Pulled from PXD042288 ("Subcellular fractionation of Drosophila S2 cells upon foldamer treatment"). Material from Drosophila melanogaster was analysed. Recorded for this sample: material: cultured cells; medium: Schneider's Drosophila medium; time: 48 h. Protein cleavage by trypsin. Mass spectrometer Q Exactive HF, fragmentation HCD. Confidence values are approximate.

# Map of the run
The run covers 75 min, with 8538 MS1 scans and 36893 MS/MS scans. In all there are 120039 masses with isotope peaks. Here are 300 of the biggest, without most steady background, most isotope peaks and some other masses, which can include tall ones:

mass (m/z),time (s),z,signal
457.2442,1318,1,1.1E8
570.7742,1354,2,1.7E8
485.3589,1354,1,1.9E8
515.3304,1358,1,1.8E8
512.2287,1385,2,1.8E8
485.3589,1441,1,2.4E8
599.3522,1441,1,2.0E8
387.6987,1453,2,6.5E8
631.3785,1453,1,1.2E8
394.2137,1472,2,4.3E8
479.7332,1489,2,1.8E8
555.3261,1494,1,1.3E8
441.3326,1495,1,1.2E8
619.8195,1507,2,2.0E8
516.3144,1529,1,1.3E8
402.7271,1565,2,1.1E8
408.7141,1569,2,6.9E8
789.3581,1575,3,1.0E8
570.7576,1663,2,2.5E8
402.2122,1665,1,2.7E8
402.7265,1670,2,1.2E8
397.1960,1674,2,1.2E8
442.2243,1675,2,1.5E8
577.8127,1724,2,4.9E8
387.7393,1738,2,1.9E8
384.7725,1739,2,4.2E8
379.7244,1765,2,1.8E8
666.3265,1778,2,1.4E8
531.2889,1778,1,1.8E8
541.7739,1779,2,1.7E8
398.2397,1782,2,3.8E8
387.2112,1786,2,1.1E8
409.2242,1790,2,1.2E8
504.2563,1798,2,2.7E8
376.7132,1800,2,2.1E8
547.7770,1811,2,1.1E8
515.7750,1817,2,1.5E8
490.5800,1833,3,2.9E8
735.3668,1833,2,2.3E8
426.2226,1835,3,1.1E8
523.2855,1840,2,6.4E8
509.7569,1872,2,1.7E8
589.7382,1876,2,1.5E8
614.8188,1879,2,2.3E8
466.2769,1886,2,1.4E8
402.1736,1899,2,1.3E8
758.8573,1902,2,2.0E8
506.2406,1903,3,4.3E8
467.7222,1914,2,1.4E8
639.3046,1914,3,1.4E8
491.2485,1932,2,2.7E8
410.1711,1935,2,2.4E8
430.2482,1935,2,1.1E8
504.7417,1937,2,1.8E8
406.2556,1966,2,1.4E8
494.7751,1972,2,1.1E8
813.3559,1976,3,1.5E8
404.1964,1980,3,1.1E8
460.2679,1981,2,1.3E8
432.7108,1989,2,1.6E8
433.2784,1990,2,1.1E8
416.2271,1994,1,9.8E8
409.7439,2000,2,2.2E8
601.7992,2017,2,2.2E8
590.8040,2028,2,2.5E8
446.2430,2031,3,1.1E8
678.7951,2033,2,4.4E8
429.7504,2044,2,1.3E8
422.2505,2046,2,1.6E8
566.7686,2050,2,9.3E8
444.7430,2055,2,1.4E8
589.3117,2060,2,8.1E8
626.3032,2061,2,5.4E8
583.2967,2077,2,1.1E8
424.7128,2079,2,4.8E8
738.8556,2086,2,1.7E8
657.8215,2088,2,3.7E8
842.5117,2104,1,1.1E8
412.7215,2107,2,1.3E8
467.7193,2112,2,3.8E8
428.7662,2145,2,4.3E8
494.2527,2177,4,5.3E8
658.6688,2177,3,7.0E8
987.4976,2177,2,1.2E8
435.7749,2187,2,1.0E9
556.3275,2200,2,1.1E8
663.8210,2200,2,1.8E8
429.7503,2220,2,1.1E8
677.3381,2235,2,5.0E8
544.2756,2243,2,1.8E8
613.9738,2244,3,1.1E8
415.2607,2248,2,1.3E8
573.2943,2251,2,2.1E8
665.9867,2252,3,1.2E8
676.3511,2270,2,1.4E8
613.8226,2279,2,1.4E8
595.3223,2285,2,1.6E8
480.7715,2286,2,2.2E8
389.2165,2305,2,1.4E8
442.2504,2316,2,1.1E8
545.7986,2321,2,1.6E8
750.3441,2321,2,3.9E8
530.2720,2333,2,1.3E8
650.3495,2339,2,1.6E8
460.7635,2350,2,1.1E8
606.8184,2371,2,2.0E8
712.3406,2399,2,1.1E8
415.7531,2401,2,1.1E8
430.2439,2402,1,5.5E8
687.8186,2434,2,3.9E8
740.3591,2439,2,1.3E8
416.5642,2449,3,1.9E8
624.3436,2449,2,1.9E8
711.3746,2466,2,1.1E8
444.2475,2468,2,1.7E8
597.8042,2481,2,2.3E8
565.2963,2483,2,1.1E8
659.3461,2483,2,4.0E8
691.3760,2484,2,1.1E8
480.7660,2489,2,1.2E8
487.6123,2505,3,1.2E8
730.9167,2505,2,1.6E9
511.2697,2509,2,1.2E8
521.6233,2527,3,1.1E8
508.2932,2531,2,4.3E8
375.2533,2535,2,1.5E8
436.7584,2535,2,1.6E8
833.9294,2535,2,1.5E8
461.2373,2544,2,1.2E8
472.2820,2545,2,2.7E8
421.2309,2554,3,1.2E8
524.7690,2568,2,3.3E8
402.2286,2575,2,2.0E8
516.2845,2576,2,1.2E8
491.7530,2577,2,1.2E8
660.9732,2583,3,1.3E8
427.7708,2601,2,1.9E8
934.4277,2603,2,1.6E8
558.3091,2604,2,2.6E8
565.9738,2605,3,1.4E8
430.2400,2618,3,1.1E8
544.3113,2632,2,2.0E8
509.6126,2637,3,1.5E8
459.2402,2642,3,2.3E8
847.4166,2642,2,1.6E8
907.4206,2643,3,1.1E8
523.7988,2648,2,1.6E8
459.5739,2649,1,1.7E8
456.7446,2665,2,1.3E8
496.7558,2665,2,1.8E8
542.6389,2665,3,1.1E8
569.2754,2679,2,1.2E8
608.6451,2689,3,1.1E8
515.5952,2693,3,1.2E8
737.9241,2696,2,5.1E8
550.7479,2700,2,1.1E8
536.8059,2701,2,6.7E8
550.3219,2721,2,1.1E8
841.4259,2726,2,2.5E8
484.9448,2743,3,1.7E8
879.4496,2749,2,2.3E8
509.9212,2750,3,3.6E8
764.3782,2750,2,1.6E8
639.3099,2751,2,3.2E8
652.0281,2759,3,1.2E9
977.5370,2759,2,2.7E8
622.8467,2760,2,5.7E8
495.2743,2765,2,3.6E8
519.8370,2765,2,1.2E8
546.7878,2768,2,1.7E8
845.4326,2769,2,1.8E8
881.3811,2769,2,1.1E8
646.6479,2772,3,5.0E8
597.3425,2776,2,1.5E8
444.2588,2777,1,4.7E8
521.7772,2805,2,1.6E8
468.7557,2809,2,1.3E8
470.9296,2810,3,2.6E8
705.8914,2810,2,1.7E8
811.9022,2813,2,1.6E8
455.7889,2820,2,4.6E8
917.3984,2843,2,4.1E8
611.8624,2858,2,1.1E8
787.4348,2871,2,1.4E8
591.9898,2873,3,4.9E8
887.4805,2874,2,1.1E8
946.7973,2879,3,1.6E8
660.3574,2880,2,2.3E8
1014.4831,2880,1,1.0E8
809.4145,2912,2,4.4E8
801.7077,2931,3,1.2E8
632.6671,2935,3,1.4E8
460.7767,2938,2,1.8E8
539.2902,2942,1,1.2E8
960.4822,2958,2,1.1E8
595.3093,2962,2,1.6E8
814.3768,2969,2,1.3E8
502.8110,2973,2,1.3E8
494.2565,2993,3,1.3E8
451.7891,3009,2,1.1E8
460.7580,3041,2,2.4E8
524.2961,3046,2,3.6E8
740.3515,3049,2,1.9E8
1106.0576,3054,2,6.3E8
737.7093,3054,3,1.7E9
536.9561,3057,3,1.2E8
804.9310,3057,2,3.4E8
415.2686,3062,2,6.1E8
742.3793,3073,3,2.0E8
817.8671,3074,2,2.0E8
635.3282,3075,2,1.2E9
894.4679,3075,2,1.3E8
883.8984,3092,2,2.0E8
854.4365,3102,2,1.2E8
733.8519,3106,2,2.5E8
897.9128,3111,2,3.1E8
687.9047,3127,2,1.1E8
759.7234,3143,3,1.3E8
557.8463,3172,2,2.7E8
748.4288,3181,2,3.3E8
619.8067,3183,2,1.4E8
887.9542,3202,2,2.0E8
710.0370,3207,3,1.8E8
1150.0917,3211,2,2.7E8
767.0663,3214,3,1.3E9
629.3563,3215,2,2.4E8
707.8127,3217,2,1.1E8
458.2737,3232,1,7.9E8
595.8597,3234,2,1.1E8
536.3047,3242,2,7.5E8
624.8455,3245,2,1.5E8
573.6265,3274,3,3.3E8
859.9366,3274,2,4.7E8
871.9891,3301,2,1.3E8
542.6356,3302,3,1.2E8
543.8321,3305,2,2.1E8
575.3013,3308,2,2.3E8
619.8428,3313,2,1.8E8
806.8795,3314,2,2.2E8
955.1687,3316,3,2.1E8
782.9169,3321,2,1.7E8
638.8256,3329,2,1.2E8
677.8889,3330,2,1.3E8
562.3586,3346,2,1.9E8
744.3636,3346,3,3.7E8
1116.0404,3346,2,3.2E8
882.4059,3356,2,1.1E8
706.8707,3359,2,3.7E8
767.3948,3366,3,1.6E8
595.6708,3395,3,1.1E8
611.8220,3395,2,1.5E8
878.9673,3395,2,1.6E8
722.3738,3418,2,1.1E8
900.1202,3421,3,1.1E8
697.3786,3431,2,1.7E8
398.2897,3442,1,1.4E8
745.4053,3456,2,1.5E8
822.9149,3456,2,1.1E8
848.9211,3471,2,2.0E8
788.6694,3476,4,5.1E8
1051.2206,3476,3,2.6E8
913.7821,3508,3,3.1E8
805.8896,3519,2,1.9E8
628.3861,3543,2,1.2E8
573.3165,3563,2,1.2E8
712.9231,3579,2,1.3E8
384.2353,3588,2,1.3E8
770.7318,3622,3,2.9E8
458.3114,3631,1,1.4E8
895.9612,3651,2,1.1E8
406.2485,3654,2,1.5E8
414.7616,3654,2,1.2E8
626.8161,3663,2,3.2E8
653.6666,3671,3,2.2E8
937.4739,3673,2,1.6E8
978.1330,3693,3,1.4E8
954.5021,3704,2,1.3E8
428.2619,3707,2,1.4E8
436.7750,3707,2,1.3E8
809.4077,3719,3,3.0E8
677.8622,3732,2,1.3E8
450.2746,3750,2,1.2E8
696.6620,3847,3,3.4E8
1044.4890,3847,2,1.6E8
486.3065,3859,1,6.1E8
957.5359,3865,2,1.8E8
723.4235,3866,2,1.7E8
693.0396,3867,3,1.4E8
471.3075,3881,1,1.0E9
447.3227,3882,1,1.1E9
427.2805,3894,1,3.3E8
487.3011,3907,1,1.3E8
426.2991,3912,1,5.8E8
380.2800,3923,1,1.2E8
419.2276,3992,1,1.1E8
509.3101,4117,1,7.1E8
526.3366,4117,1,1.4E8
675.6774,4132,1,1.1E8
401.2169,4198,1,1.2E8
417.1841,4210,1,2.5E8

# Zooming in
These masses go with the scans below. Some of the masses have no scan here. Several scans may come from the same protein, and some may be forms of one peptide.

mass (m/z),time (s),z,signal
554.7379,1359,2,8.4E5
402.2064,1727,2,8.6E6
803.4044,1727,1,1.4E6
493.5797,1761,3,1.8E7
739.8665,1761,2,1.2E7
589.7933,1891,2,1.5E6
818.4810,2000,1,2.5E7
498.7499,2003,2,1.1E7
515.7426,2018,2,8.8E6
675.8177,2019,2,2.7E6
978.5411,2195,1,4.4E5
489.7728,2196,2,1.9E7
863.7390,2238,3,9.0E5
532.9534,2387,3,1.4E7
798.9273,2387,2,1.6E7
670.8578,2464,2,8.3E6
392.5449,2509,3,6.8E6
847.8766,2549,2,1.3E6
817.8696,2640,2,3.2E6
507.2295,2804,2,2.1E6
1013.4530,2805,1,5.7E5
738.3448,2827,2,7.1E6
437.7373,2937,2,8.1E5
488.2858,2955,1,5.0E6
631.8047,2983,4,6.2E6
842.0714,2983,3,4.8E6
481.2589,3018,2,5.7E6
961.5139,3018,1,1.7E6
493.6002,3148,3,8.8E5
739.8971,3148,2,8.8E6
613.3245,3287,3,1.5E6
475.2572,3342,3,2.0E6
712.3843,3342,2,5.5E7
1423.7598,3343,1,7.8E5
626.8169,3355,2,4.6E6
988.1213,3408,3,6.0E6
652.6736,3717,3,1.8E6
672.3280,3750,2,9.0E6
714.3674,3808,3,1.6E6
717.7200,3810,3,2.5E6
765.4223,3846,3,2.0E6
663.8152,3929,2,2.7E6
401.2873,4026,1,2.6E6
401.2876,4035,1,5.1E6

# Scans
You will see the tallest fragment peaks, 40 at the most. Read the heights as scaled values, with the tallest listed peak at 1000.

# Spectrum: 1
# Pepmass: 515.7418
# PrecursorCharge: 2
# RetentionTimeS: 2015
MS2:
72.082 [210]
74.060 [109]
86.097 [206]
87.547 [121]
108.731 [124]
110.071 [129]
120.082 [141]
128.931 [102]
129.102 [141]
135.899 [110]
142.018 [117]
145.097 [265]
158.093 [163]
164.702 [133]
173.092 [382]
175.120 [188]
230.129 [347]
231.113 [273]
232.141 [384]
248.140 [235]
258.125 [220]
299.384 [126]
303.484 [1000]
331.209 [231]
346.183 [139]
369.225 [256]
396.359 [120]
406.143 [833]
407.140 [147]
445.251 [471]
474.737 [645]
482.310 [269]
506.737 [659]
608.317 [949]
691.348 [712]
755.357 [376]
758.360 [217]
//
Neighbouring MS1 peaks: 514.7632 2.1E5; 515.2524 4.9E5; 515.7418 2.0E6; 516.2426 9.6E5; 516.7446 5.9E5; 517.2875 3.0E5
Top hit: QFM[Oxidation]YNVGR [99%]
Fragment assignments: y1 (175.120), y2 (232.141), y3 (331.209), y4 (445.251), y5 (608.317), y6 (755.357), y1-NH3 (158.093), b2-H2O (258.125), b3-NH3 (406.143), a2 (248.140), parent-H2O 2+ (506.737), V immonium (72.082), F immonium (120.082)

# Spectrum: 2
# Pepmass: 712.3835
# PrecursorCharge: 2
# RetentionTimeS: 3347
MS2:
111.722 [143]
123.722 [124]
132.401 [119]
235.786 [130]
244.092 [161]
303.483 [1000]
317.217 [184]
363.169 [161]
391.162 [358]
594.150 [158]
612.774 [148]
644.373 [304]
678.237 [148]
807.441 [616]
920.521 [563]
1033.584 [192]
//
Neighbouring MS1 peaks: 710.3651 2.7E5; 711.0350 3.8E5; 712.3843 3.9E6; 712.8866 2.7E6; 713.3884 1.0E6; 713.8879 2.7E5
Top hit: GGEFILYGGNVLGK [90%]
Fragment assignments: y3 (317.217), y7 (644.373), y8 (807.441), y9 (920.521), y10 (1033.584), b3 (244.092), b4 (391.162), a4 (363.169)

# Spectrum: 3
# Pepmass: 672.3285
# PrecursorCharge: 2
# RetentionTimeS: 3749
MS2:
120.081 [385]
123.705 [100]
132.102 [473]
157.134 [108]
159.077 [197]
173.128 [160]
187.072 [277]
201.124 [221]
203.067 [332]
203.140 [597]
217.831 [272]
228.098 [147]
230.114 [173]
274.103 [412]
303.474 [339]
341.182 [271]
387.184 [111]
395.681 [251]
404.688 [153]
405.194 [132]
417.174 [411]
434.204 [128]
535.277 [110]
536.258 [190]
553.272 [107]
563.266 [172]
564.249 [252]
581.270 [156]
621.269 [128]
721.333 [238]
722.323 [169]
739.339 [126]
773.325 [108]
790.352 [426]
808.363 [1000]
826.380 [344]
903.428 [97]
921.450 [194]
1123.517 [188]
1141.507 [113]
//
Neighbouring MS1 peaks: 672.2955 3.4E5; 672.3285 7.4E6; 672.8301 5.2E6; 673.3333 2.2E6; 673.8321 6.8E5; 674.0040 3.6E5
Top hit: QTFGFGTSISDAL [99%]
Fragment assignments: y1 (132.102), y2 (203.140), y4 (405.194), b2 (230.114), b4 (434.204), b5 (581.270), b7 (739.339), b8 (826.380), b11 (1141.507), y4-H2O (387.184), b4-NH3 (417.174), b5-H2O (563.266), b5-NH3 (564.249), b6-NH3 (621.269), b7-H2O (721.333), b7-NH3 (722.323), b8-H2O (808.363), b9-H2O (921.450), b11-H2O (1123.517), int(GT) (159.077), int(SI-CO) (173.128), int(DA) (187.072), int(SI) (201.124), int(SD) (203.067), int(SDA) (274.103), F immonium (120.081)

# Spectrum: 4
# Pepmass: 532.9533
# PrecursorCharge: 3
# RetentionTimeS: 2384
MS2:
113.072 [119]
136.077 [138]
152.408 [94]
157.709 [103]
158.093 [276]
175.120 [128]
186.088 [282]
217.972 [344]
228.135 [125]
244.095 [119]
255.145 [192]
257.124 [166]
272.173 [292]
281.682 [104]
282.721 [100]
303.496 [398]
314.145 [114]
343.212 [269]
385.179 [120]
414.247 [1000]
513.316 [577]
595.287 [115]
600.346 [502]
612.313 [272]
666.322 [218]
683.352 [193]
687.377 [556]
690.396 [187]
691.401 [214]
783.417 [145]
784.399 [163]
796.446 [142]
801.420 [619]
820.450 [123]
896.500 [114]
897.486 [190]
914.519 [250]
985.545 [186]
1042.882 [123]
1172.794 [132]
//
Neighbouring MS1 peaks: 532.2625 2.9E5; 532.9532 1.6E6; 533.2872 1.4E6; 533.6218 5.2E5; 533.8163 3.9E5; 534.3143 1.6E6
Top hit: NAAQNIALNSSVAAPR [99%]
Fragment assignments: y1 (175.120), y2 (272.173), y3 (343.212), y4 (414.247), y5 (513.316), y6 (600.346), y7 (687.377), y8 (801.420), y9 (914.519), y10 (985.545), b2 (186.088), b3 (257.124), b4 (385.179), b6 (612.313), b7 (683.352), b8 (796.446), y2-NH3 (255.145), y8-H2O (783.417), y8-NH3 (784.399), y9-H2O (896.500), y9-NH3 (897.486), b6-NH3 (595.287), b7-NH3 (666.322), a2 (158.093), int(NI) (228.135), int(AQN) (314.145)

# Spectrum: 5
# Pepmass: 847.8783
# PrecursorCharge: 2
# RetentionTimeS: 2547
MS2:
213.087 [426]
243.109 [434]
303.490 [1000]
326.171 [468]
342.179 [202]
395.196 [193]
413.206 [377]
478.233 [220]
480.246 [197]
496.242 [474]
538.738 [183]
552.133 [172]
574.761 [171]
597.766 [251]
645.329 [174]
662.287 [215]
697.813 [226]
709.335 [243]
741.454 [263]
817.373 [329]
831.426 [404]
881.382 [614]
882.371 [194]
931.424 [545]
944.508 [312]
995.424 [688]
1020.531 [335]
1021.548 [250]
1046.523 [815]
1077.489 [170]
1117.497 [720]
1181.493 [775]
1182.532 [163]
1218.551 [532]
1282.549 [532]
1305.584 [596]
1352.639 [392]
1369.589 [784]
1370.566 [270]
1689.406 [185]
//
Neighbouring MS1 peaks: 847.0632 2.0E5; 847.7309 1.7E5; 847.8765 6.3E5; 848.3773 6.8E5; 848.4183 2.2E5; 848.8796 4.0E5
Top hit: DPLSTWNGDASTQM[Oxidation]R [99%]
Fragment assignments: y6 (709.335), y8 (881.382), y9 (995.424), y10 (1181.493), y11 (1282.549), y12 (1369.589), b2 (213.087), b3 (326.171), b4 (413.206), y6-CH4SO (645.329), y9-CH4SO (931.424), y11-CH4SO (1218.551), y12-CH4SO (1305.584), b4-H2O (395.196), b5-H2O (496.242)

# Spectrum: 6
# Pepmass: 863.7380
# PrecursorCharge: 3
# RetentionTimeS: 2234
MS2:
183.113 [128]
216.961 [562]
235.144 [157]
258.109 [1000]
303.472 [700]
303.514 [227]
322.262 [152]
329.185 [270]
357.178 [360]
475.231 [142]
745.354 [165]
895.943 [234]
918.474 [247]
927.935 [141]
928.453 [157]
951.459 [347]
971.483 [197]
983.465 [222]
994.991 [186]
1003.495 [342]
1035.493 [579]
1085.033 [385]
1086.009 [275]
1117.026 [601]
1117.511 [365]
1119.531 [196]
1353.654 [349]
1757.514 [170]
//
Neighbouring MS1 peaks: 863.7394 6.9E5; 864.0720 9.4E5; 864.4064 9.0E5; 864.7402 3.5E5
Top hit: AGEVYSQGNWHQLHTAM[Oxidation]AGM[Oxidation]LQK [60%] or something else [40%]
Fragment assignments: y10 (1119.531), y16 2+ (927.935), y18 2+ (1035.493), y19 2+ (1117.026), b3 (258.109), b4 (357.178), y9-CH4SO (918.474), y16-CH4SO 2+ (895.943), y17-NH3 2+ (983.465), y18-CH4SO 2+ (1003.495), a4 (329.185)

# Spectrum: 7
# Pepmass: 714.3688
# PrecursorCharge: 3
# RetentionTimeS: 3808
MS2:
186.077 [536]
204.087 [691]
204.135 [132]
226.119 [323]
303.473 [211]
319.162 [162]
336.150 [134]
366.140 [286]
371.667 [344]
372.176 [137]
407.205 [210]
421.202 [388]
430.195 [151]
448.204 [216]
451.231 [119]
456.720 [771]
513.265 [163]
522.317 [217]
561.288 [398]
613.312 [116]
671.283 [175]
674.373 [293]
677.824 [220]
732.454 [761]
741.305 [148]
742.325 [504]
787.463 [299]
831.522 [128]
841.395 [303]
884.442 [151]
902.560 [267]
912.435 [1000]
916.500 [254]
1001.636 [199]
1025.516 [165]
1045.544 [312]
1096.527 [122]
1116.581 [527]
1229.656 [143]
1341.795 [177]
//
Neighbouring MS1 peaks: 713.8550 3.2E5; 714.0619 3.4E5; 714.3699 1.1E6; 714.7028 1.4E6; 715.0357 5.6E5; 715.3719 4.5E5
Top hit: HRDFDAVAIAEELLLEDGK [99%]
Fragment assignments: y2 (204.135), y3 (319.162), y4 (448.204), y5 (561.288), y6 (674.373), y7 (787.463), y8 (916.500), y9 (1045.544), y10 (1116.581), y11 (1229.656), b5 2+ (336.150), b6 (742.325), b6 2+ (371.667), b7 (841.395), b7 2+ (421.202), b8 (912.435), b8 2+ (456.720), b9 (1025.516), b9 2+ (513.265), b12 2+ (677.824), y4-H2O (430.195), a8 (884.442), int(EEL) (372.176)

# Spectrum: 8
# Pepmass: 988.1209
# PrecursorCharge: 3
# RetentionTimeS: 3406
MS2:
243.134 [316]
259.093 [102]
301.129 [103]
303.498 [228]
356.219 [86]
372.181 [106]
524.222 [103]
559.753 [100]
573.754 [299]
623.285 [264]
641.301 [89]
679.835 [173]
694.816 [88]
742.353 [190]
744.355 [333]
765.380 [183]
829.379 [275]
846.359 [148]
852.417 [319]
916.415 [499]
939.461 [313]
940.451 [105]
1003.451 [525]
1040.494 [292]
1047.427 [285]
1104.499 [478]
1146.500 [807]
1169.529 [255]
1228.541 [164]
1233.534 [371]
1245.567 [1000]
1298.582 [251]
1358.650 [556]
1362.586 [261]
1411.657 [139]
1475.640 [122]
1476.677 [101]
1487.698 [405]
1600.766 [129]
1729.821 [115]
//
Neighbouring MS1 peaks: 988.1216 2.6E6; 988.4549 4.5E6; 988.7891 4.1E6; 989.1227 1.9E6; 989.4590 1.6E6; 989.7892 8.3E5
Top hit: NWTSGHYSNVVIELEETSSSTM[Oxidation]M[Oxidation]SLK [99%]
Fragment assignments: y5 (641.301), y6 (742.353), y7 (829.379), y8 (916.415), y9 (1003.451), y10 (1104.499), y11 (1233.534), y12 (1362.586), y13 (1475.640), b2 (301.129), b7 (846.359), b9 (1047.427), b9 2+ (524.222), b10 (1146.500), b10 2+ (573.754), b11 (1245.567), b11 2+ (623.285), b12 (1358.650), b12 2+ (679.835), b13 (1487.698), b13 2+ (744.355), b14 (1600.766), b15 (1729.821), y7-CH4SO (765.380), y8-CH4SO (852.417), y10-CH4SO (1040.494), y12-CH4SO (1298.582), b11-NH3 (1228.541), int(IE) (243.134), int(EE) (259.093), int(IEL) (356.219), int(ELE) (372.181)

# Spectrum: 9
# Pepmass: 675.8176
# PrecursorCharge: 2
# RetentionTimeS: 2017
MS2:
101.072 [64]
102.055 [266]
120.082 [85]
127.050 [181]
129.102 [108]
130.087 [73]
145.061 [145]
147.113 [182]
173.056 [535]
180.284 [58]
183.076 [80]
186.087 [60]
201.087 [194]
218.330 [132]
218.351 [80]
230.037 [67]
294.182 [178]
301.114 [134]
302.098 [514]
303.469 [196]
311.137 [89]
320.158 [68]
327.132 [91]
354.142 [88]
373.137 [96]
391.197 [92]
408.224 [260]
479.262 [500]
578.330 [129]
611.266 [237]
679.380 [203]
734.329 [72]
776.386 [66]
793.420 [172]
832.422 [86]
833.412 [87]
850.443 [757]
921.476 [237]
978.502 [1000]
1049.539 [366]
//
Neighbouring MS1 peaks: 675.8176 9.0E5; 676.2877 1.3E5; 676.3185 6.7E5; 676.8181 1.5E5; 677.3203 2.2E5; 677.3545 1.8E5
Top hit: GDEAGAGNTVANFK [99%]
Fragment assignments: y1 (147.113), y2 (294.182), y3 (408.224), y4 (479.262), y5 (578.330), y6 (679.380), y7 (793.420), y8 (850.443), y9 (921.476), y10 (978.502), y11 (1049.539), b2 (173.056), b3 (302.098), b4 (373.137), y1-H2O (129.102), y1-NH3 (130.087), y3-NH3 (391.197), y8-NH3 (833.412), a2 (145.061), int(EA-H2O) (183.076), int(AN) (186.087), int(EA) (201.087), E immonium (102.055), F immonium (120.082)

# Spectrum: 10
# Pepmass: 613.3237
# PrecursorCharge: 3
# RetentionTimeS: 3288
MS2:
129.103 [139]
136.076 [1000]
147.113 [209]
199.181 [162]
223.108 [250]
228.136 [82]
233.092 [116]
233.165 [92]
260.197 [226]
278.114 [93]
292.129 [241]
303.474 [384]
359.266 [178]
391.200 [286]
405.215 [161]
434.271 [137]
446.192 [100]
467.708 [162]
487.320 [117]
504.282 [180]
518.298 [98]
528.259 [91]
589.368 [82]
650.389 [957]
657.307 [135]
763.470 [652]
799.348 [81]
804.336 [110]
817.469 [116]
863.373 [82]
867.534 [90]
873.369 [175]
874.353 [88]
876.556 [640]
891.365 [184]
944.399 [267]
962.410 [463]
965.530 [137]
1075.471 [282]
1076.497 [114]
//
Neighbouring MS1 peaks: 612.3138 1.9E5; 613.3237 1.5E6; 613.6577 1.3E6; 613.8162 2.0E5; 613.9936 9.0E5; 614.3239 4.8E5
Top hit: YNLHEM[Oxidation]SALIYQVLK [99%]
Fragment assignments: y1 (147.113), y2 (260.197), y3 (359.266), y4 (487.320), y5 (650.389), y6 (763.470), y7 (876.556), b2 (278.114), b3 (391.200), b4 (528.259), b5 (657.307), b6 (804.336), b7 (891.365), b7 2+ (446.192), b8 (962.410), b9 (1075.471), y1-H2O (129.103), b7-H2O (873.369), b7-NH3 (874.353), b8-H2O (944.399), a7 (863.373), int(NL) (228.136), int(YQ) (292.129), int(IYQ) (405.215), int(IYQV) (504.282), int(LIYQ) (518.298), Y immonium (136.076)

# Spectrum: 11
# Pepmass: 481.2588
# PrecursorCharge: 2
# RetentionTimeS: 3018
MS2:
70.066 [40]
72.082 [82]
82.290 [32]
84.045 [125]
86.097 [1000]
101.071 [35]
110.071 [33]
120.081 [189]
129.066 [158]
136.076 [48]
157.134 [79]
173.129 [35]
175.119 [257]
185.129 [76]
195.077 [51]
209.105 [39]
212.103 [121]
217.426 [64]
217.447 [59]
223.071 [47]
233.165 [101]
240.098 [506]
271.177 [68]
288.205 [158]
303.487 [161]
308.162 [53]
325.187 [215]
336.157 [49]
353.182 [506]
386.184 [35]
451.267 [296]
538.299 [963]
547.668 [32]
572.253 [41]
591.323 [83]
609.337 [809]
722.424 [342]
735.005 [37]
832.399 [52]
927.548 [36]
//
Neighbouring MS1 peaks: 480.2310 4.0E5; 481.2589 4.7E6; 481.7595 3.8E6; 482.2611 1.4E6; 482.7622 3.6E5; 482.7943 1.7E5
Top hit: [Gln->pyro-Glu]-QQLASYIR [99%]
Fragment assignments: y1 (175.119), y2 (288.205), y3 (451.267), y4 (538.299), y5 (609.337), y6 (722.424), b2 (240.098), b3 (353.182), y2-NH3 (271.177), y5-H2O (591.323), b2-NH3 (223.071), b3-NH3 (336.157), a1 (84.045), a2 (212.103), a3 (325.187), int(LA-CO) (157.134), int(LA) (185.129), L/I immonium (86.097), Q immonium (101.071), Y immonium (136.076)

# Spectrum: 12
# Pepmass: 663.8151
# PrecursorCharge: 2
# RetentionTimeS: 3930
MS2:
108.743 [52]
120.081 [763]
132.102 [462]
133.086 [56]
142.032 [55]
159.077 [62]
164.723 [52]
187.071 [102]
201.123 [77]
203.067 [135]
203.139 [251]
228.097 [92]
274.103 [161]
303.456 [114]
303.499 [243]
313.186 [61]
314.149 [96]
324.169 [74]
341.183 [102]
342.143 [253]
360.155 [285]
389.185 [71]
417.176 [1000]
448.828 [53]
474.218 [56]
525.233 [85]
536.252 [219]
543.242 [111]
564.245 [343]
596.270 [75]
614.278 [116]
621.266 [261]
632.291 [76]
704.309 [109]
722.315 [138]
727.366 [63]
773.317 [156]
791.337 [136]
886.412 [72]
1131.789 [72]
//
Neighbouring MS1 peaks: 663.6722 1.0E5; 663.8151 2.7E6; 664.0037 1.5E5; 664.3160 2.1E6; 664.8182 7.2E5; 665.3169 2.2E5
Relative to scan 3, this peptide measures about 17.03 Da lighter. The peaks in common include scan 3's y1 and y2. Shifted by that mass: scan 3's b4 to 417.176, b5 to 564.245, b7 to 722.315.
Top hit: [Gln->pyro-Glu]-QTFGFGTSISDAL [99%]
Fragment assignments: y1 (132.102), y2 (203.139), b3 (360.155), b4 (417.176), b5 (564.245), b6 (621.266), b7 (722.315), b3-H2O (342.143), b7-H2O (704.309), b8-H2O (791.337), a4 (389.185), a5 (536.252), int(GT) (159.077), int(DA) (187.071), int(SI) (201.123), int(SD) (203.067), int(SDA) (274.103), F immonium (120.081)

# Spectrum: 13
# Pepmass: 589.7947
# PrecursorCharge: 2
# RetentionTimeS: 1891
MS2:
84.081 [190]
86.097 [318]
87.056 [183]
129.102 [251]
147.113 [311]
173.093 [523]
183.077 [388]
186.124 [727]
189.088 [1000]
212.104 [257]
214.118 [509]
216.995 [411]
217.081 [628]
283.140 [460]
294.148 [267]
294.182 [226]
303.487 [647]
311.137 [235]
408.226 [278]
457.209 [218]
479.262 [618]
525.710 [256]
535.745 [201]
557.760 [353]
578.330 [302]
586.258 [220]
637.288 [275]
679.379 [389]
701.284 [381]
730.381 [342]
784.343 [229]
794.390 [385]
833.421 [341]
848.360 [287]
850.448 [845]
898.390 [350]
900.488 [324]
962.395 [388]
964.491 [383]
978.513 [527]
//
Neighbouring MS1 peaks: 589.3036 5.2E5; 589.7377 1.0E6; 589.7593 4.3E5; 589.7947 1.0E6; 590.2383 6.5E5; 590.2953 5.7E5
Relative to scan 9, the neutral mass is about 172.05 Da lighter. Recurring here: that scan's y1, y2, y3, y4, y5, y6, y8 and y10.
Top hit: EAGAGNTVANFK [99%]
Fragment assignments: y1 (147.113), y2 (294.182), y3 (408.226), y4 (479.262), y5 (578.330), y6 (679.379), y8 (850.448), y10 (978.513), y1-H2O (129.102), y8-NH3 (833.421), b2-H2O (183.077), b4-H2O (311.137), a2 (173.093), K-NH3 immonium (84.081), N immonium (87.056)

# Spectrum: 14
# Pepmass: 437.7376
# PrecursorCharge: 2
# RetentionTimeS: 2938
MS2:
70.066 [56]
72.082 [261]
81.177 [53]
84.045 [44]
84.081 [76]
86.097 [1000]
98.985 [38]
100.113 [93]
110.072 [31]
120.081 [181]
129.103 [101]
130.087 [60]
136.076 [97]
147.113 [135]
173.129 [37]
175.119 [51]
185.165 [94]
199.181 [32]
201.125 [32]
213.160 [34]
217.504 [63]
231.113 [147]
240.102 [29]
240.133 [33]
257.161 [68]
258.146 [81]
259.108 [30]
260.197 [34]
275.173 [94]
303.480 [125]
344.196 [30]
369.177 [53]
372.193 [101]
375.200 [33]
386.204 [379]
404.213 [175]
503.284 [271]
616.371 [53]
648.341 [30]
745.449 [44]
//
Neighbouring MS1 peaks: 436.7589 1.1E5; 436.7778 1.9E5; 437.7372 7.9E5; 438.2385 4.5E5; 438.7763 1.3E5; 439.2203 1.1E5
Top hit: [Gln->pyro-Glu]-QFLVEQK [99%]
Fragment assignments: y1 (147.113), y2 (275.173), y3 (404.213), y4 (503.284), y5 (616.371), b2 (259.108), b3 (372.193), y1-H2O (129.103), y1-NH3 (130.087), y2-H2O (257.161), y2-NH3 (258.146), y3-H2O (386.204), a1 (84.045), a2 (231.113), a3 (344.196), int(LV-CO) (185.165), int(LV) (213.160), V immonium (72.082), K-NH3 immonium (84.081), L/I immonium (86.097), F immonium (120.081)

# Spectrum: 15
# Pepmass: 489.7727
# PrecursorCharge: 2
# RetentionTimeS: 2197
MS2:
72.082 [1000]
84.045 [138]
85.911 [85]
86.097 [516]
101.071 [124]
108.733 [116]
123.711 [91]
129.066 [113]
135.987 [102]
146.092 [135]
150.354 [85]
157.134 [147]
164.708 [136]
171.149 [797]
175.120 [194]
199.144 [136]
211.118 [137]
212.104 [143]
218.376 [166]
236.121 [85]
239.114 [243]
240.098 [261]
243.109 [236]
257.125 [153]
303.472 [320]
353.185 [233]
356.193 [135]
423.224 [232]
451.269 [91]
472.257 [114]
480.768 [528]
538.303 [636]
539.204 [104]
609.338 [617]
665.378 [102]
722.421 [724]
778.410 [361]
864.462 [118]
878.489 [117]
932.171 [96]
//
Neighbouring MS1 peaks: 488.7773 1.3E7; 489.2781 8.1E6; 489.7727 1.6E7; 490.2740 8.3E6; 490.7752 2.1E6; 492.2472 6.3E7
Against scan 11, this peptide measures about 17.03 Da heavier. Recurring here: that scan's y1, y3, y4, y5 and y6. Moved by the same mass: that scan's b2 to 257.125.
Top hit: QQLASYIR [99%]
Fragment assignments: y1 (175.120), y3 (451.269), y4 (538.303), y5 (609.338), y6 (722.421), b2 (257.125), b2-H2O (239.114), b2-NH3 (240.098), b3-NH3 (353.185), a1 (101.071), parent-H2O 2+ (480.768), Q-NH3 immonium (84.045), L/I immonium (86.097)

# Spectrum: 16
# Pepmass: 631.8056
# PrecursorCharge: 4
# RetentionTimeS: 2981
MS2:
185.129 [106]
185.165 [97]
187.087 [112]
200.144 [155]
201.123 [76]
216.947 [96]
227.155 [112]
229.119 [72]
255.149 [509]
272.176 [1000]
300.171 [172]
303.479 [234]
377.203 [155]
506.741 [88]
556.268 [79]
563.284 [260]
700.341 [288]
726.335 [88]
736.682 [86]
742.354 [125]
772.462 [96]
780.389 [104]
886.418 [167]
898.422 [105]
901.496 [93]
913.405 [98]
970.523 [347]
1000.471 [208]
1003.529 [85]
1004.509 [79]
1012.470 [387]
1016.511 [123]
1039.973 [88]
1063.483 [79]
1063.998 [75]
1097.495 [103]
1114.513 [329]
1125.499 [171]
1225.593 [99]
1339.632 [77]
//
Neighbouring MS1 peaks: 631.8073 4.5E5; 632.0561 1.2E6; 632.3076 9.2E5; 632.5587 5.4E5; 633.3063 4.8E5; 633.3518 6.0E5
Top hit: WIVEERPDATNVNNWHWTEK [90%]
Fragment assignments: y3 (377.203), y4 (563.284), y5 (700.341), y6 (886.418), y7 (1000.471), y8 (1114.513), y17 2+ (1063.483), y18 3+ (742.354), b2 (300.171), y8-NH3 (1097.495), a2 (272.176), int(VE-CO) (201.123), int(VE) (229.119)

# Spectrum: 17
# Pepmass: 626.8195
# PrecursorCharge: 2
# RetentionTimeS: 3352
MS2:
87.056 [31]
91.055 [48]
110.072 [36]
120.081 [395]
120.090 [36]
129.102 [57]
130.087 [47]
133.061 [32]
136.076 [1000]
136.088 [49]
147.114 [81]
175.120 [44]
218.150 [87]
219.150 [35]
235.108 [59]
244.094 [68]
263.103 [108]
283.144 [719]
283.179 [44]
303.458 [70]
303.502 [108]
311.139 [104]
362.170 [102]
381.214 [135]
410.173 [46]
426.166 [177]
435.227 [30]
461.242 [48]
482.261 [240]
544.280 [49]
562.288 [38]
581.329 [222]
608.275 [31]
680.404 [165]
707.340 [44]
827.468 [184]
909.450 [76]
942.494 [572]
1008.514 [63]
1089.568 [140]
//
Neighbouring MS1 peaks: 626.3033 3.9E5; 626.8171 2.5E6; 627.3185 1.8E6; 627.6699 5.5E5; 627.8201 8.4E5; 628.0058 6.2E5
Top hit: YFDFVVTYAK [99%]
Fragment assignments: y1 (147.114), y2 (218.150), y3 (381.214), y4 (482.261), y5 (581.329), y6 (680.404), y7 (827.468), y8 (942.494), y9 (1089.568), b2 (311.139), b3 (426.166), y1-H2O (129.102), y1-NH3 (130.087), a2 (283.144), int(YA) (235.108), int(FD) (263.103), int(DFV) (362.170), int(FDF) (410.173), int(VTYA) (435.227), int(DFVV) (461.242), F immonium (120.081), Y immonium (136.076)

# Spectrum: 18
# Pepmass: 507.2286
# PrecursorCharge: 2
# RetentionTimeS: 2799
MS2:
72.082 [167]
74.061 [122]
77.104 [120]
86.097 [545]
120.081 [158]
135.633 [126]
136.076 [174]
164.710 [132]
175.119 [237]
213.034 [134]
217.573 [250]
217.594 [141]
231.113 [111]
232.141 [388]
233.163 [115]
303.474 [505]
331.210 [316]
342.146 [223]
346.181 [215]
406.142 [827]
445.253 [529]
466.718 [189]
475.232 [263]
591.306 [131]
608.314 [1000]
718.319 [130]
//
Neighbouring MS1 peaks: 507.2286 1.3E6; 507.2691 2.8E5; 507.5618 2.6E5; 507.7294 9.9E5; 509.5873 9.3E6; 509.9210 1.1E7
Against scan 1, this peptide measures about 17.03 Da lighter. Shared peaks include that scan's y1, y2, y3, y4 and y5.
Top hit: [Gln->pyro-Glu]-QFM[Oxidation]YNVGR [99%]
Fragment assignments: y1 (175.119), y2 (232.141), y3 (331.210), y4 (445.253), y5 (608.314), b3 (406.142), b3-CH4SO (342.146), b6-CH4SO (718.319), a2 (231.113), parent-CH4SO 2+ (475.232), V immonium (72.082), F immonium (120.081), Y immonium (136.076)

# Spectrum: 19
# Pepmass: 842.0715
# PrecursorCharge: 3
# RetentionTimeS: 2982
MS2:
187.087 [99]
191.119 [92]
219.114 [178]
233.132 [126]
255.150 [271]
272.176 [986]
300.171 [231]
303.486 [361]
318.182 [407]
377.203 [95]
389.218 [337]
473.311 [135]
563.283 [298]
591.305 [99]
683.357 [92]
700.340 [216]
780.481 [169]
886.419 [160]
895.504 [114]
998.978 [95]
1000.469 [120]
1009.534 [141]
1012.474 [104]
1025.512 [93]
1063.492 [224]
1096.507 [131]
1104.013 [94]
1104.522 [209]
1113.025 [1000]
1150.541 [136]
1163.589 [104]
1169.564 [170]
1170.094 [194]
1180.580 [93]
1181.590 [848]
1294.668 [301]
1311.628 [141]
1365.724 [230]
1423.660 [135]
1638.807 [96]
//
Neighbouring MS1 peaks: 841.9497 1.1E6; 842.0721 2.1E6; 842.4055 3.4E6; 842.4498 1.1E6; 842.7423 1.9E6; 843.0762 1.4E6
Same neutral mass as scan 16, at another charge and at about the same time. The peaks in common include scan 16's b2, y3, y4, y5, y6, y7 and y17 2+.
Top hit: WIVEERPDATNVNNWHWTEK [99%]
Fragment assignments: y3 (377.203), y4 (563.283), y5 (700.340), y6 (886.419), y7 (1000.469), y16 2+ (998.978), y17 2+ (1063.492), y18 2+ (1113.025), y19 2+ (1169.564), b2 (300.171), b8 (1025.512), b11 (1311.628), b14 (1638.807), y8-H2O (1096.507), y18-H2O 2+ (1104.013), y18-NH3 2+ (1104.522), b10-NH3 (1180.580), a2 (272.176)

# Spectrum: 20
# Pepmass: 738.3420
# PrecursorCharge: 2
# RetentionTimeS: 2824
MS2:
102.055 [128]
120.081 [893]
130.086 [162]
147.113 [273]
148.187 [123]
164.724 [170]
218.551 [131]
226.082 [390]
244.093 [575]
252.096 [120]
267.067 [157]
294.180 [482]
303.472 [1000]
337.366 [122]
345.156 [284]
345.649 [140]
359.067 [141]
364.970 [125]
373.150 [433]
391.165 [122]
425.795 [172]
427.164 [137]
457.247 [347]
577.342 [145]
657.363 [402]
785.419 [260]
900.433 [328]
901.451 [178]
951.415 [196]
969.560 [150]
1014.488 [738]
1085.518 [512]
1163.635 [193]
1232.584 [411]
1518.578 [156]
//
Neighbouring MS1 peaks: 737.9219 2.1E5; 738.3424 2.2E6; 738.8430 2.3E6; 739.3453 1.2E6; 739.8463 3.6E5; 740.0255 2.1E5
Top hit: ENFANDQSLYFK [99%]
Fragment assignments: y1 (147.113), y2 (294.180), y3 (457.247), y5 (657.363), y6 (785.419), y7 (900.433), y8 (1014.488), y9 (1085.518), y10 (1232.584), b2 (244.093), b3 (391.165), y1-NH3 (130.086), b2-H2O (226.082), b3-H2O (373.150), a1 (102.055), F immonium (120.081)

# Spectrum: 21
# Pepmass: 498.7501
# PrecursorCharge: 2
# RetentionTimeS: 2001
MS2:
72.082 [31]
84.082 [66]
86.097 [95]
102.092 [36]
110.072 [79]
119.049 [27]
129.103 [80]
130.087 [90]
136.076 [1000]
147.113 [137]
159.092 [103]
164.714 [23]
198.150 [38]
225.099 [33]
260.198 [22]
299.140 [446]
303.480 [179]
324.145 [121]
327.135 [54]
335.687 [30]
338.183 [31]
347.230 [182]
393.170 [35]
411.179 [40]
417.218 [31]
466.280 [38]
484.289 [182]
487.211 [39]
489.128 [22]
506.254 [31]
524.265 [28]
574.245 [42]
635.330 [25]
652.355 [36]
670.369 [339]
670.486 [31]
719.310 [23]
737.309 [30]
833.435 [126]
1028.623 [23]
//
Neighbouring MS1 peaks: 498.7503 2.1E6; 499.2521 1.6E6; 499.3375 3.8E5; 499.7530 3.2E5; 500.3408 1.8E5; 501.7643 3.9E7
Top hit: YYWHSIK [99%]
Fragment assignments: y1 (147.113), y2 (260.198), y3 (347.230), y4 (484.289), y5 (670.369), y5 2+ (335.687), y6 (833.435), y6 2+ (417.218), b2 (327.135), b5 (737.309), y1-H2O (129.103), y1-NH3 (130.087), y4-H2O (466.280), y5-H2O (652.355), a2 (299.140), int(HS) (225.099), int(WH) (324.145), int(HSI) (338.183), int(WHS-H2O) (393.170), int(WHS) (411.179), int(YWH) (487.211), int(WHSI) (524.265), int(YWHS) (574.245), K-NH3 immonium (84.082), L/I immonium (86.097), H immonium (110.072), Y immonium (136.076), W immonium (159.092)

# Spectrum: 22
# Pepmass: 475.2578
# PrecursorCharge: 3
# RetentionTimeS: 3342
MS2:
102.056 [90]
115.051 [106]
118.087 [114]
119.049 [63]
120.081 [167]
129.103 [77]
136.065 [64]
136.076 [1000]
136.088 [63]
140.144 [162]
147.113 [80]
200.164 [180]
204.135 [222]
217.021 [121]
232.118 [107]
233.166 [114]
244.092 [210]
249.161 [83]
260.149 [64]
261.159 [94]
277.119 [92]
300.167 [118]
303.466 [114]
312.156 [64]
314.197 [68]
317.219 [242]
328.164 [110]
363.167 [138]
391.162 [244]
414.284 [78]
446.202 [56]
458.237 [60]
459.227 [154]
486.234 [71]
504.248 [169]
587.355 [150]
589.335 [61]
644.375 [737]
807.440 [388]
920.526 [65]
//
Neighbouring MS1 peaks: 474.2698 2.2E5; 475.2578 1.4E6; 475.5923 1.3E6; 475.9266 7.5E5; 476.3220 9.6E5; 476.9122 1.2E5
Same neutral mass as scan 2, at another charge and at about the same time. Recurring here: that scan's b3, b4, y3, y7, y8 and y9.
Top hit: GGEFILYGGNVLGK [99%]
Fragment assignments: y1 (147.113), y2 (204.135), y3 (317.219), y6 (587.355), y7 (644.375), y8 (807.440), y9 (920.526), b2 (115.051), b3 (244.092), b4 (391.162), b5 (504.248), y1-H2O (129.103), b5-H2O (486.234), a4 (363.167), int(FI-CO) (233.166), int(FI) (261.159), int(EF) (277.119), int(GGNV) (328.164), E immonium (102.056), F immonium (120.081), Y immonium (136.076)

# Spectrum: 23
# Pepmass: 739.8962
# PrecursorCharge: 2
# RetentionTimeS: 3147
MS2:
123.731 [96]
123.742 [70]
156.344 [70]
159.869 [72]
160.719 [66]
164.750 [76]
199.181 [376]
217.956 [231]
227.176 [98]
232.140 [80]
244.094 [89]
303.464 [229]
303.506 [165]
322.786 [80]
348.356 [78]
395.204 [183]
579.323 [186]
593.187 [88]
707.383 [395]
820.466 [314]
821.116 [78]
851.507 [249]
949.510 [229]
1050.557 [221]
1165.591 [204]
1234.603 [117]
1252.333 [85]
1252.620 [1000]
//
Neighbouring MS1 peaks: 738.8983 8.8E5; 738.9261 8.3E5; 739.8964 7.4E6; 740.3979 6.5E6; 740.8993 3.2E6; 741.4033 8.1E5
Top hit: LLSDTEIQAIYGR [99%]
Fragment assignments: y2 (232.140), y3 (395.204), y5 (579.323), y6 (707.383), y7 (820.466), y8 (949.510), y9 (1050.557), y10 (1165.591), y11 (1252.620), b2 (227.176), y11-H2O (1234.603), a2 (199.181)

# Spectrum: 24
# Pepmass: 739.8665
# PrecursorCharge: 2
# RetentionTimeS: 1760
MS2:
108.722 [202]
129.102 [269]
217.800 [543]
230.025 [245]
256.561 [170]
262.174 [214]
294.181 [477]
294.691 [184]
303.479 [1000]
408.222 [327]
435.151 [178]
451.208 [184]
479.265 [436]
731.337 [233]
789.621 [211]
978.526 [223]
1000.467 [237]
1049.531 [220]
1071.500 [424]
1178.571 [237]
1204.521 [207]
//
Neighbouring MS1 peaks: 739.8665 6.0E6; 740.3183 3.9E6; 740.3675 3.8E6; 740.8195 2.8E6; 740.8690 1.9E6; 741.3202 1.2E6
Compared with scan 9, the neutral mass is about 128.10 Da heavier. Recurring here: scan 9's y2, y3, y4 and y11.
Top hit: KGDEAGAGNTVANFK [90%]
Fragment assignments: y2 (294.181), y3 (408.222), y4 (479.265), y11 (1049.531), y12 (1178.571), b10 2+ (451.208), b11 (1000.467), b12 (1071.500), y1-H2O (129.102)

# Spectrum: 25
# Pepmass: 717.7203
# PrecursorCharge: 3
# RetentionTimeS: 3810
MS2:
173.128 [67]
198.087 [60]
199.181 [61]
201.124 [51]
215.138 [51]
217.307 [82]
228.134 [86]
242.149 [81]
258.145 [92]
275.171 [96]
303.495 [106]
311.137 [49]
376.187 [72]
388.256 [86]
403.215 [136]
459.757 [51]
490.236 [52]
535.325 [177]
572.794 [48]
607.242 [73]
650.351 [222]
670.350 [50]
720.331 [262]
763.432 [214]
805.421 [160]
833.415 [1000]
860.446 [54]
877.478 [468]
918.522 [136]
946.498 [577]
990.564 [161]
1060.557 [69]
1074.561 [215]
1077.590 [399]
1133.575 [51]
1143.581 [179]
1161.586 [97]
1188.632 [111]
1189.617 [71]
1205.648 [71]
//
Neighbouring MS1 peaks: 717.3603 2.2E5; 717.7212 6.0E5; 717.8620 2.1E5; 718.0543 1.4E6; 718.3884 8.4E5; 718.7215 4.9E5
Top hit: GYDRDLLLQSLNLDFLQK [99%]
Fragment assignments: y2 (275.171), y3 (388.256), y4 (535.325), y5 (650.351), y6 (763.432), y7 (877.478), y8 (990.564), y9 (1077.590), y10 (1205.648), b5 (607.242), b6 (720.331), b7 (833.415), b8 (946.498), b9 (1074.561), b10 (1161.586), y2-NH3 (258.145), y7-NH3 (860.446), y9-NH3 (1060.557), y10-NH3 (1188.632), b10-H2O (1143.581), b10-NH3 2+ (572.794), a7 (805.421), int(SL-CO) (173.128), int(SL) (201.124), int(LN) (228.134), int(LQ) (242.149), int(LDF) (376.187)

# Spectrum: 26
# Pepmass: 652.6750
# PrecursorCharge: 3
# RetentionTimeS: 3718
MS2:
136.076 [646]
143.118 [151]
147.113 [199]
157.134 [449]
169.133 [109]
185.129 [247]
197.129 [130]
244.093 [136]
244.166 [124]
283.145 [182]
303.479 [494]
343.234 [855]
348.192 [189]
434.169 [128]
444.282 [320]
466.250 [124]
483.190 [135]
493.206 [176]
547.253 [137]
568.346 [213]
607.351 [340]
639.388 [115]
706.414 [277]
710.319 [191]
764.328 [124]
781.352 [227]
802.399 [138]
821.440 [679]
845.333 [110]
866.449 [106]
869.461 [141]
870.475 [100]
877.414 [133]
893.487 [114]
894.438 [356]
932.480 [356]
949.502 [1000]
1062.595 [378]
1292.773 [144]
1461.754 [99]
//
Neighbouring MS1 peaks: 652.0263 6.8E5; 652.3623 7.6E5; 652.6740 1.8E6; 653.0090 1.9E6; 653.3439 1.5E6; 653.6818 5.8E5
Top hit: ALYFGDNIIQDVYTPVK [99%]
Fragment assignments: y1 (147.113), y3 (343.234), y4 (444.282), y5 (607.351), y6 (706.414), y7 (821.440), y8 (949.502), y13 (1461.754), b2 (185.129), b3 (348.192), b7 (781.352), b8 (894.438), y8-NH3 (932.480), y8-H2O 2+ (466.250), b7-NH3 (764.328), b8-NH3 (877.414), a2 (157.134), int(PV-CO) (169.133), int(PV) (197.129), int(QD) (244.093), int(FGDN) (434.169), int(YFGD) (483.190), Y immonium (136.076)

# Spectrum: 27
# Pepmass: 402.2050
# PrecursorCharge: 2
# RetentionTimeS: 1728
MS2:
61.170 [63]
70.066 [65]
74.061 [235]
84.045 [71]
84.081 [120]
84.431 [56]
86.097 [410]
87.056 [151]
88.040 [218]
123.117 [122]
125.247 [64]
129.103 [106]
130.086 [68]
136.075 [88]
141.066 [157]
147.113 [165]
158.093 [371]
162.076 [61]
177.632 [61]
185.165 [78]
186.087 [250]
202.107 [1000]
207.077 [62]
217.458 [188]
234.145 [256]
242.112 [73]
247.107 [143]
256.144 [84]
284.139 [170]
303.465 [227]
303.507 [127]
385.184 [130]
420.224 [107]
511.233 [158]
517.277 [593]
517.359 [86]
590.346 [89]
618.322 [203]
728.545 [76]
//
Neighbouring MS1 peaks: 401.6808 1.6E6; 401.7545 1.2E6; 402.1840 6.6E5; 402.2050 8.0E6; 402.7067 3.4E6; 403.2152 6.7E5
Top hit: NATPWSK [99%]
Fragment assignments: y1 (147.113), y2 (234.145), y3 (420.224), y4 (517.277), y5 (618.322), b2 (186.087), y1-H2O (129.103), y1-NH3 (130.086), a1 (87.056), a2 (158.093), P immonium (70.066), T immonium (74.061), K-NH3 immonium (84.081)

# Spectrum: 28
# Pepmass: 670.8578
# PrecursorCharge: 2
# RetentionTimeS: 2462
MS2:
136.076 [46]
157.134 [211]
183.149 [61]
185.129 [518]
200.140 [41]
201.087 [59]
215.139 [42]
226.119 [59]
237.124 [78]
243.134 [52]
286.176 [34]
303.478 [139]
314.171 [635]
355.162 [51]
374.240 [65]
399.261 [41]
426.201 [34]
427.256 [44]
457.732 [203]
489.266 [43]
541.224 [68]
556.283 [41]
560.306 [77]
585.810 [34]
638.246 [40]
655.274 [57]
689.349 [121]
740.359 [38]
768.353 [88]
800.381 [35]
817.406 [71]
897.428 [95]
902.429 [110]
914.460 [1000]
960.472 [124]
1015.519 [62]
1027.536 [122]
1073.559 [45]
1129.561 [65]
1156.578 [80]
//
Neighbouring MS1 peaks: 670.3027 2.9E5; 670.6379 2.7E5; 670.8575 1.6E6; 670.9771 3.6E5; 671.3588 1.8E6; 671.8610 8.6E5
Top hit: LAELPQEADNIK [99%]
Fragment assignments: y3 (374.240), y4 (489.266), y5 (560.306), y6 (689.349), y7 (817.406), y8 (914.460), y8 2+ (457.732), y9 (1027.536), y10 (1156.578), b2 (185.129), b3 (314.171), b4 (427.256), y7-NH3 (800.381), y8-NH3 (897.428), a2 (157.134), a3 (286.176), a4 (399.261), int(AE) (201.087), int(EL-CO) (215.139), int(PQ) (226.119), int(EL) (243.134), int(PQE) (355.162), int(PQEA) (426.201), int(PQEAD) (541.224)

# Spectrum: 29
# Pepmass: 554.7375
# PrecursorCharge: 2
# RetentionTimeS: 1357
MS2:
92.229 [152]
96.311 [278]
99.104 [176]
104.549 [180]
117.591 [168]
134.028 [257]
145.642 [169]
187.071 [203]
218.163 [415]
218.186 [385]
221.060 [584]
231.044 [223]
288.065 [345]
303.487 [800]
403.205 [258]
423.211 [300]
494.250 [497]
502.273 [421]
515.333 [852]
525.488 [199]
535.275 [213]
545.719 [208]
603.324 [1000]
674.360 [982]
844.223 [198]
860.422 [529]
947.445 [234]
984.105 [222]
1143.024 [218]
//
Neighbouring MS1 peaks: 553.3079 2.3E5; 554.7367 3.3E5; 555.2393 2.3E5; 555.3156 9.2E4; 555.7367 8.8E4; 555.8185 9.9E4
Top hit: C[+58.0055]SGEATVNNR [90%]
Fragment assignments: y3 (403.205), y4 (502.273), y5 (603.324), y6 (674.360), y8 (860.422), y9 (947.445), b2-H2O (231.044), b3-H2O (288.065), a1 (134.028), a2 (221.060), int(GE) (187.071)

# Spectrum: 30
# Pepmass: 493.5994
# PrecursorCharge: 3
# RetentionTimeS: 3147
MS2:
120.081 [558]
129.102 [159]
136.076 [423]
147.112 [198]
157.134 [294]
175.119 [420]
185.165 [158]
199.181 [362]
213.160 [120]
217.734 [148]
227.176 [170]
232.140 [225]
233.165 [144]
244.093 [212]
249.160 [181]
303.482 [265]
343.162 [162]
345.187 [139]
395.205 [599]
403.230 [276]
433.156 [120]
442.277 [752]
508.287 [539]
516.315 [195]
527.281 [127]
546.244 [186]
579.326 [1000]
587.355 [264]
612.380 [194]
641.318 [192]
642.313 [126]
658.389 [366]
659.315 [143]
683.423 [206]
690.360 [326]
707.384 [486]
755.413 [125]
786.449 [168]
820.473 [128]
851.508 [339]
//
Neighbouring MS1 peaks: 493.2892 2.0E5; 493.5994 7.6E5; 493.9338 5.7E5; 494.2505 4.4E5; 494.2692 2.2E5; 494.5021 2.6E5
Same neutral mass as scan 23, in a different charge state and at about the same time. Recurring here: scan 23's b2, y2, y3, y5, y6 and y7.
Top hit: LLSDTEIQAIYGR [99%]
Fragment assignments: y1 (175.119), y2 (232.140), y3 (395.205), y4 (508.287), y5 (579.326), y6 (707.384), y7 (820.473), b2 (227.176), b6 (659.315), y6-NH3 (690.360), b6-H2O (641.318), a2 (199.181), int(SDTE) (433.156), Y immonium (136.076)

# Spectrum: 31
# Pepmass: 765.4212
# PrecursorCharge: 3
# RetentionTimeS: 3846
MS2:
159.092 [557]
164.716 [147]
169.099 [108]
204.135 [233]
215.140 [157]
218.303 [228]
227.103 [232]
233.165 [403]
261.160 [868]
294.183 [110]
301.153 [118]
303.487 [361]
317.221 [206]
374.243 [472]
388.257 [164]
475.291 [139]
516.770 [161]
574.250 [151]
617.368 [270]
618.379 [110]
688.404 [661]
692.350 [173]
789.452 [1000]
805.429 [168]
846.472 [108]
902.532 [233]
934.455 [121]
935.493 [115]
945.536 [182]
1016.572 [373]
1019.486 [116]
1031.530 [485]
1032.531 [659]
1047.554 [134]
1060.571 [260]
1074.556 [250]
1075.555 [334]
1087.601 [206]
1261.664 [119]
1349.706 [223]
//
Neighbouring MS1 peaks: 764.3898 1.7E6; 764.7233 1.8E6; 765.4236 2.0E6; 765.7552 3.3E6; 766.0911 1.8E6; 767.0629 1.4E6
Top hit: LFLLTGSNVDFANLTATQALGK [99%]
Fragment assignments: y2 (204.135), y3 (317.221), y4 (388.257), y6 (617.368), y7 (688.404), y8 (789.452), y9 (902.532), y10 (1016.572), y11 (1087.601), y13 (1349.706), b2 (261.160), b3 (374.243), b8 (846.472), b9 (945.536), b10 (1060.571), b12-NH3 (1261.664), a2 (233.165), int(LT) (215.140), int(SNV) (301.153), int(FLLT) (475.291)

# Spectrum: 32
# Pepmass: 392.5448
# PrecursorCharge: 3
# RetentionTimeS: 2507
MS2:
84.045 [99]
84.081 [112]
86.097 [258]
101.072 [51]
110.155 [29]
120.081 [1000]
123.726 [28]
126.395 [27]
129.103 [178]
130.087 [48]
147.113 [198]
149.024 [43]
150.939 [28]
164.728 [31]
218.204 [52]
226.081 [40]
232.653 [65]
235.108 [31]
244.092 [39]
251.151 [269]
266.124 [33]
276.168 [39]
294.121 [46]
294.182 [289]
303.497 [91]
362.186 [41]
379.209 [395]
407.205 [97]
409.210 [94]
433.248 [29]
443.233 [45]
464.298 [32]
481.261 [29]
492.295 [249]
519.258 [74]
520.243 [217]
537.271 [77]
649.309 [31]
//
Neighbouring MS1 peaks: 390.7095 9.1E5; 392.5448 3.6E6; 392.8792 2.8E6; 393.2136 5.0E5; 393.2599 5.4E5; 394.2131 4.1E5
Top hit: LHQLFQDFK [99%]
Fragment assignments: y1 (147.113), y2 (294.182), y3 (409.210), y4 (537.271), b2 (251.151), b3 (379.209), b4 (492.295), y1-H2O (129.103), y1-NH3 (130.087), y4-H2O (519.258), y4-NH3 (520.243), b3-NH3 (362.186), a4 (464.298), int(QD) (244.092), int(HQ) (266.124), Q-NH3 immonium (84.045), K-NH3 immonium (84.081), L/I immonium (86.097), Q immonium (101.072), F immonium (120.081)

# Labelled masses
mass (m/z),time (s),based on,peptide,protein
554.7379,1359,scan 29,C[+58.0055]SGEATVNNR,LD43819p (Q9V9Q4)
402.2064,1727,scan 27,NATPWSK,LD43819p (Q9V9Q4)
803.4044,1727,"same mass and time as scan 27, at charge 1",NATPWSK,LD43819p (Q9V9Q4)
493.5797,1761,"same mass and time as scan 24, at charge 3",KGDEAGAGNTVANFK,LD43819p (Q9V9Q4)
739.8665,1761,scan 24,KGDEAGAGNTVANFK,LD43819p (Q9V9Q4)
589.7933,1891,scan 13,EAGAGNTVANFK,LD43819p (Q9V9Q4)
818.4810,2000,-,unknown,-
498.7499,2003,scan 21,YYWHSIK,LD43819p (Q9V9Q4)
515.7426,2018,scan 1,QFM[Oxidation]YNVGR,LD43819p (Q9V9Q4)
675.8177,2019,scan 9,GDEAGAGNTVANFK,LD43819p (Q9V9Q4)
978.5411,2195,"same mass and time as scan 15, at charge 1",QQLASYIR,LD43819p (Q9V9Q4)
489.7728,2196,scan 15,QQLASYIR,LD43819p (Q9V9Q4)
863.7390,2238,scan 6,AGEVYSQGNWHQLHTAM[Oxidation]AGM[Oxidation]LQK (uncertain),"Nt5a, if the peptide is right"
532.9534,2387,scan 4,NAAQNIALNSSVAAPR,LD43819p (Q9V9Q4)
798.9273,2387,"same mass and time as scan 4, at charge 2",NAAQNIALNSSVAAPR,LD43819p (Q9V9Q4)
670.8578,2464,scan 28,LAELPQEADNIK,Nt5a
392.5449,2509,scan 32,LHQLFQDFK,LD43819p (Q9V9Q4)
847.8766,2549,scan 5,DPLSTWNGDASTQM[Oxidation]R,Nt5a
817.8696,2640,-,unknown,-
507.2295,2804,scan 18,[Gln->pyro-Glu]-QFM[Oxidation]YNVGR,LD43819p (Q9V9Q4)
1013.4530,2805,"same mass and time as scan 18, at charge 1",[Gln->pyro-Glu]-QFM[Oxidation]YNVGR,LD43819p (Q9V9Q4)
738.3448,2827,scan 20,ENFANDQSLYFK,Nt5a
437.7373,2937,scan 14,[Gln->pyro-Glu]-QFLVEQK,Nt5a
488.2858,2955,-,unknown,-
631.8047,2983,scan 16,WIVEERPDATNVNNWHWTEK,LD43819p (Q9V9Q4)
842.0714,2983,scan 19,WIVEERPDATNVNNWHWTEK,LD43819p (Q9V9Q4)
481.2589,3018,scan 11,[Gln->pyro-Glu]-QQLASYIR,LD43819p (Q9V9Q4)
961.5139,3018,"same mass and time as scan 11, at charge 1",[Gln->pyro-Glu]-QQLASYIR,LD43819p (Q9V9Q4)
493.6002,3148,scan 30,LLSDTEIQAIYGR,Nt5a
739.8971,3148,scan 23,LLSDTEIQAIYGR,Nt5a
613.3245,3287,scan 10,YNLHEM[Oxidation]SALIYQVLK,Nt5a
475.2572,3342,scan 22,GGEFILYGGNVLGK,LD43819p (Q9V9Q4)
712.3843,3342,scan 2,GGEFILYGGNVLGK,LD43819p (Q9V9Q4)
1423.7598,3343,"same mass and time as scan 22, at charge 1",GGEFILYGGNVLGK,LD43819p (Q9V9Q4)
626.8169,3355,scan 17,YFDFVVTYAK,Nt5a
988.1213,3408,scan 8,NWTSGHYSNVVIELEETSSSTM[Oxidation]M[Oxidation]SLK,LD43819p (Q9V9Q4)
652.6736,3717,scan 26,ALYFGDNIIQDVYTPVK,Nt5a
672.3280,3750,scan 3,QTFGFGTSISDAL,LD43819p (Q9V9Q4)
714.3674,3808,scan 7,HRDFDAVAIAEELLLEDGK,Nt5a
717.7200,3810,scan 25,GYDRDLLLQSLNLDFLQK,Nt5a
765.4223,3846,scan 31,LFLLTGSNVDFANLTATQALGK,Nt5a
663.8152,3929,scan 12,[Gln->pyro-Glu]-QTFGFGTSISDAL,LD43819p (Q9V9Q4)
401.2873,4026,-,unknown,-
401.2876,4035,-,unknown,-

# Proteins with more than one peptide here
- Scans 1, 2, 3, 4, 8, 9, 11, 12, 13, 15, 16, 18, 19, 21, 22, 24, 27, 29 and 32: 14 peptides of LD43819p (Dmel\CG1416, Q9V9Q4). These scans cover residues 11-37, 40-48, 64-73, 137-144, 149-156, 171-185, 192-207, 260-273, 291-316 and 335-354 of its 354 residues.
- Scans 5, 7, 10, 14, 17, 20, 23, 25, 26, 28, 30 and 31: 11 peptides of 5'-nucleotidase domain-containing protein 1 (Nt5a, Q961B3). These scans cover residues 126-165, 194-206, 219-233, 283-294, 325-346, 351-360, 379-390 and 420-455 of its 534 residues. Scan 6 may belong here too.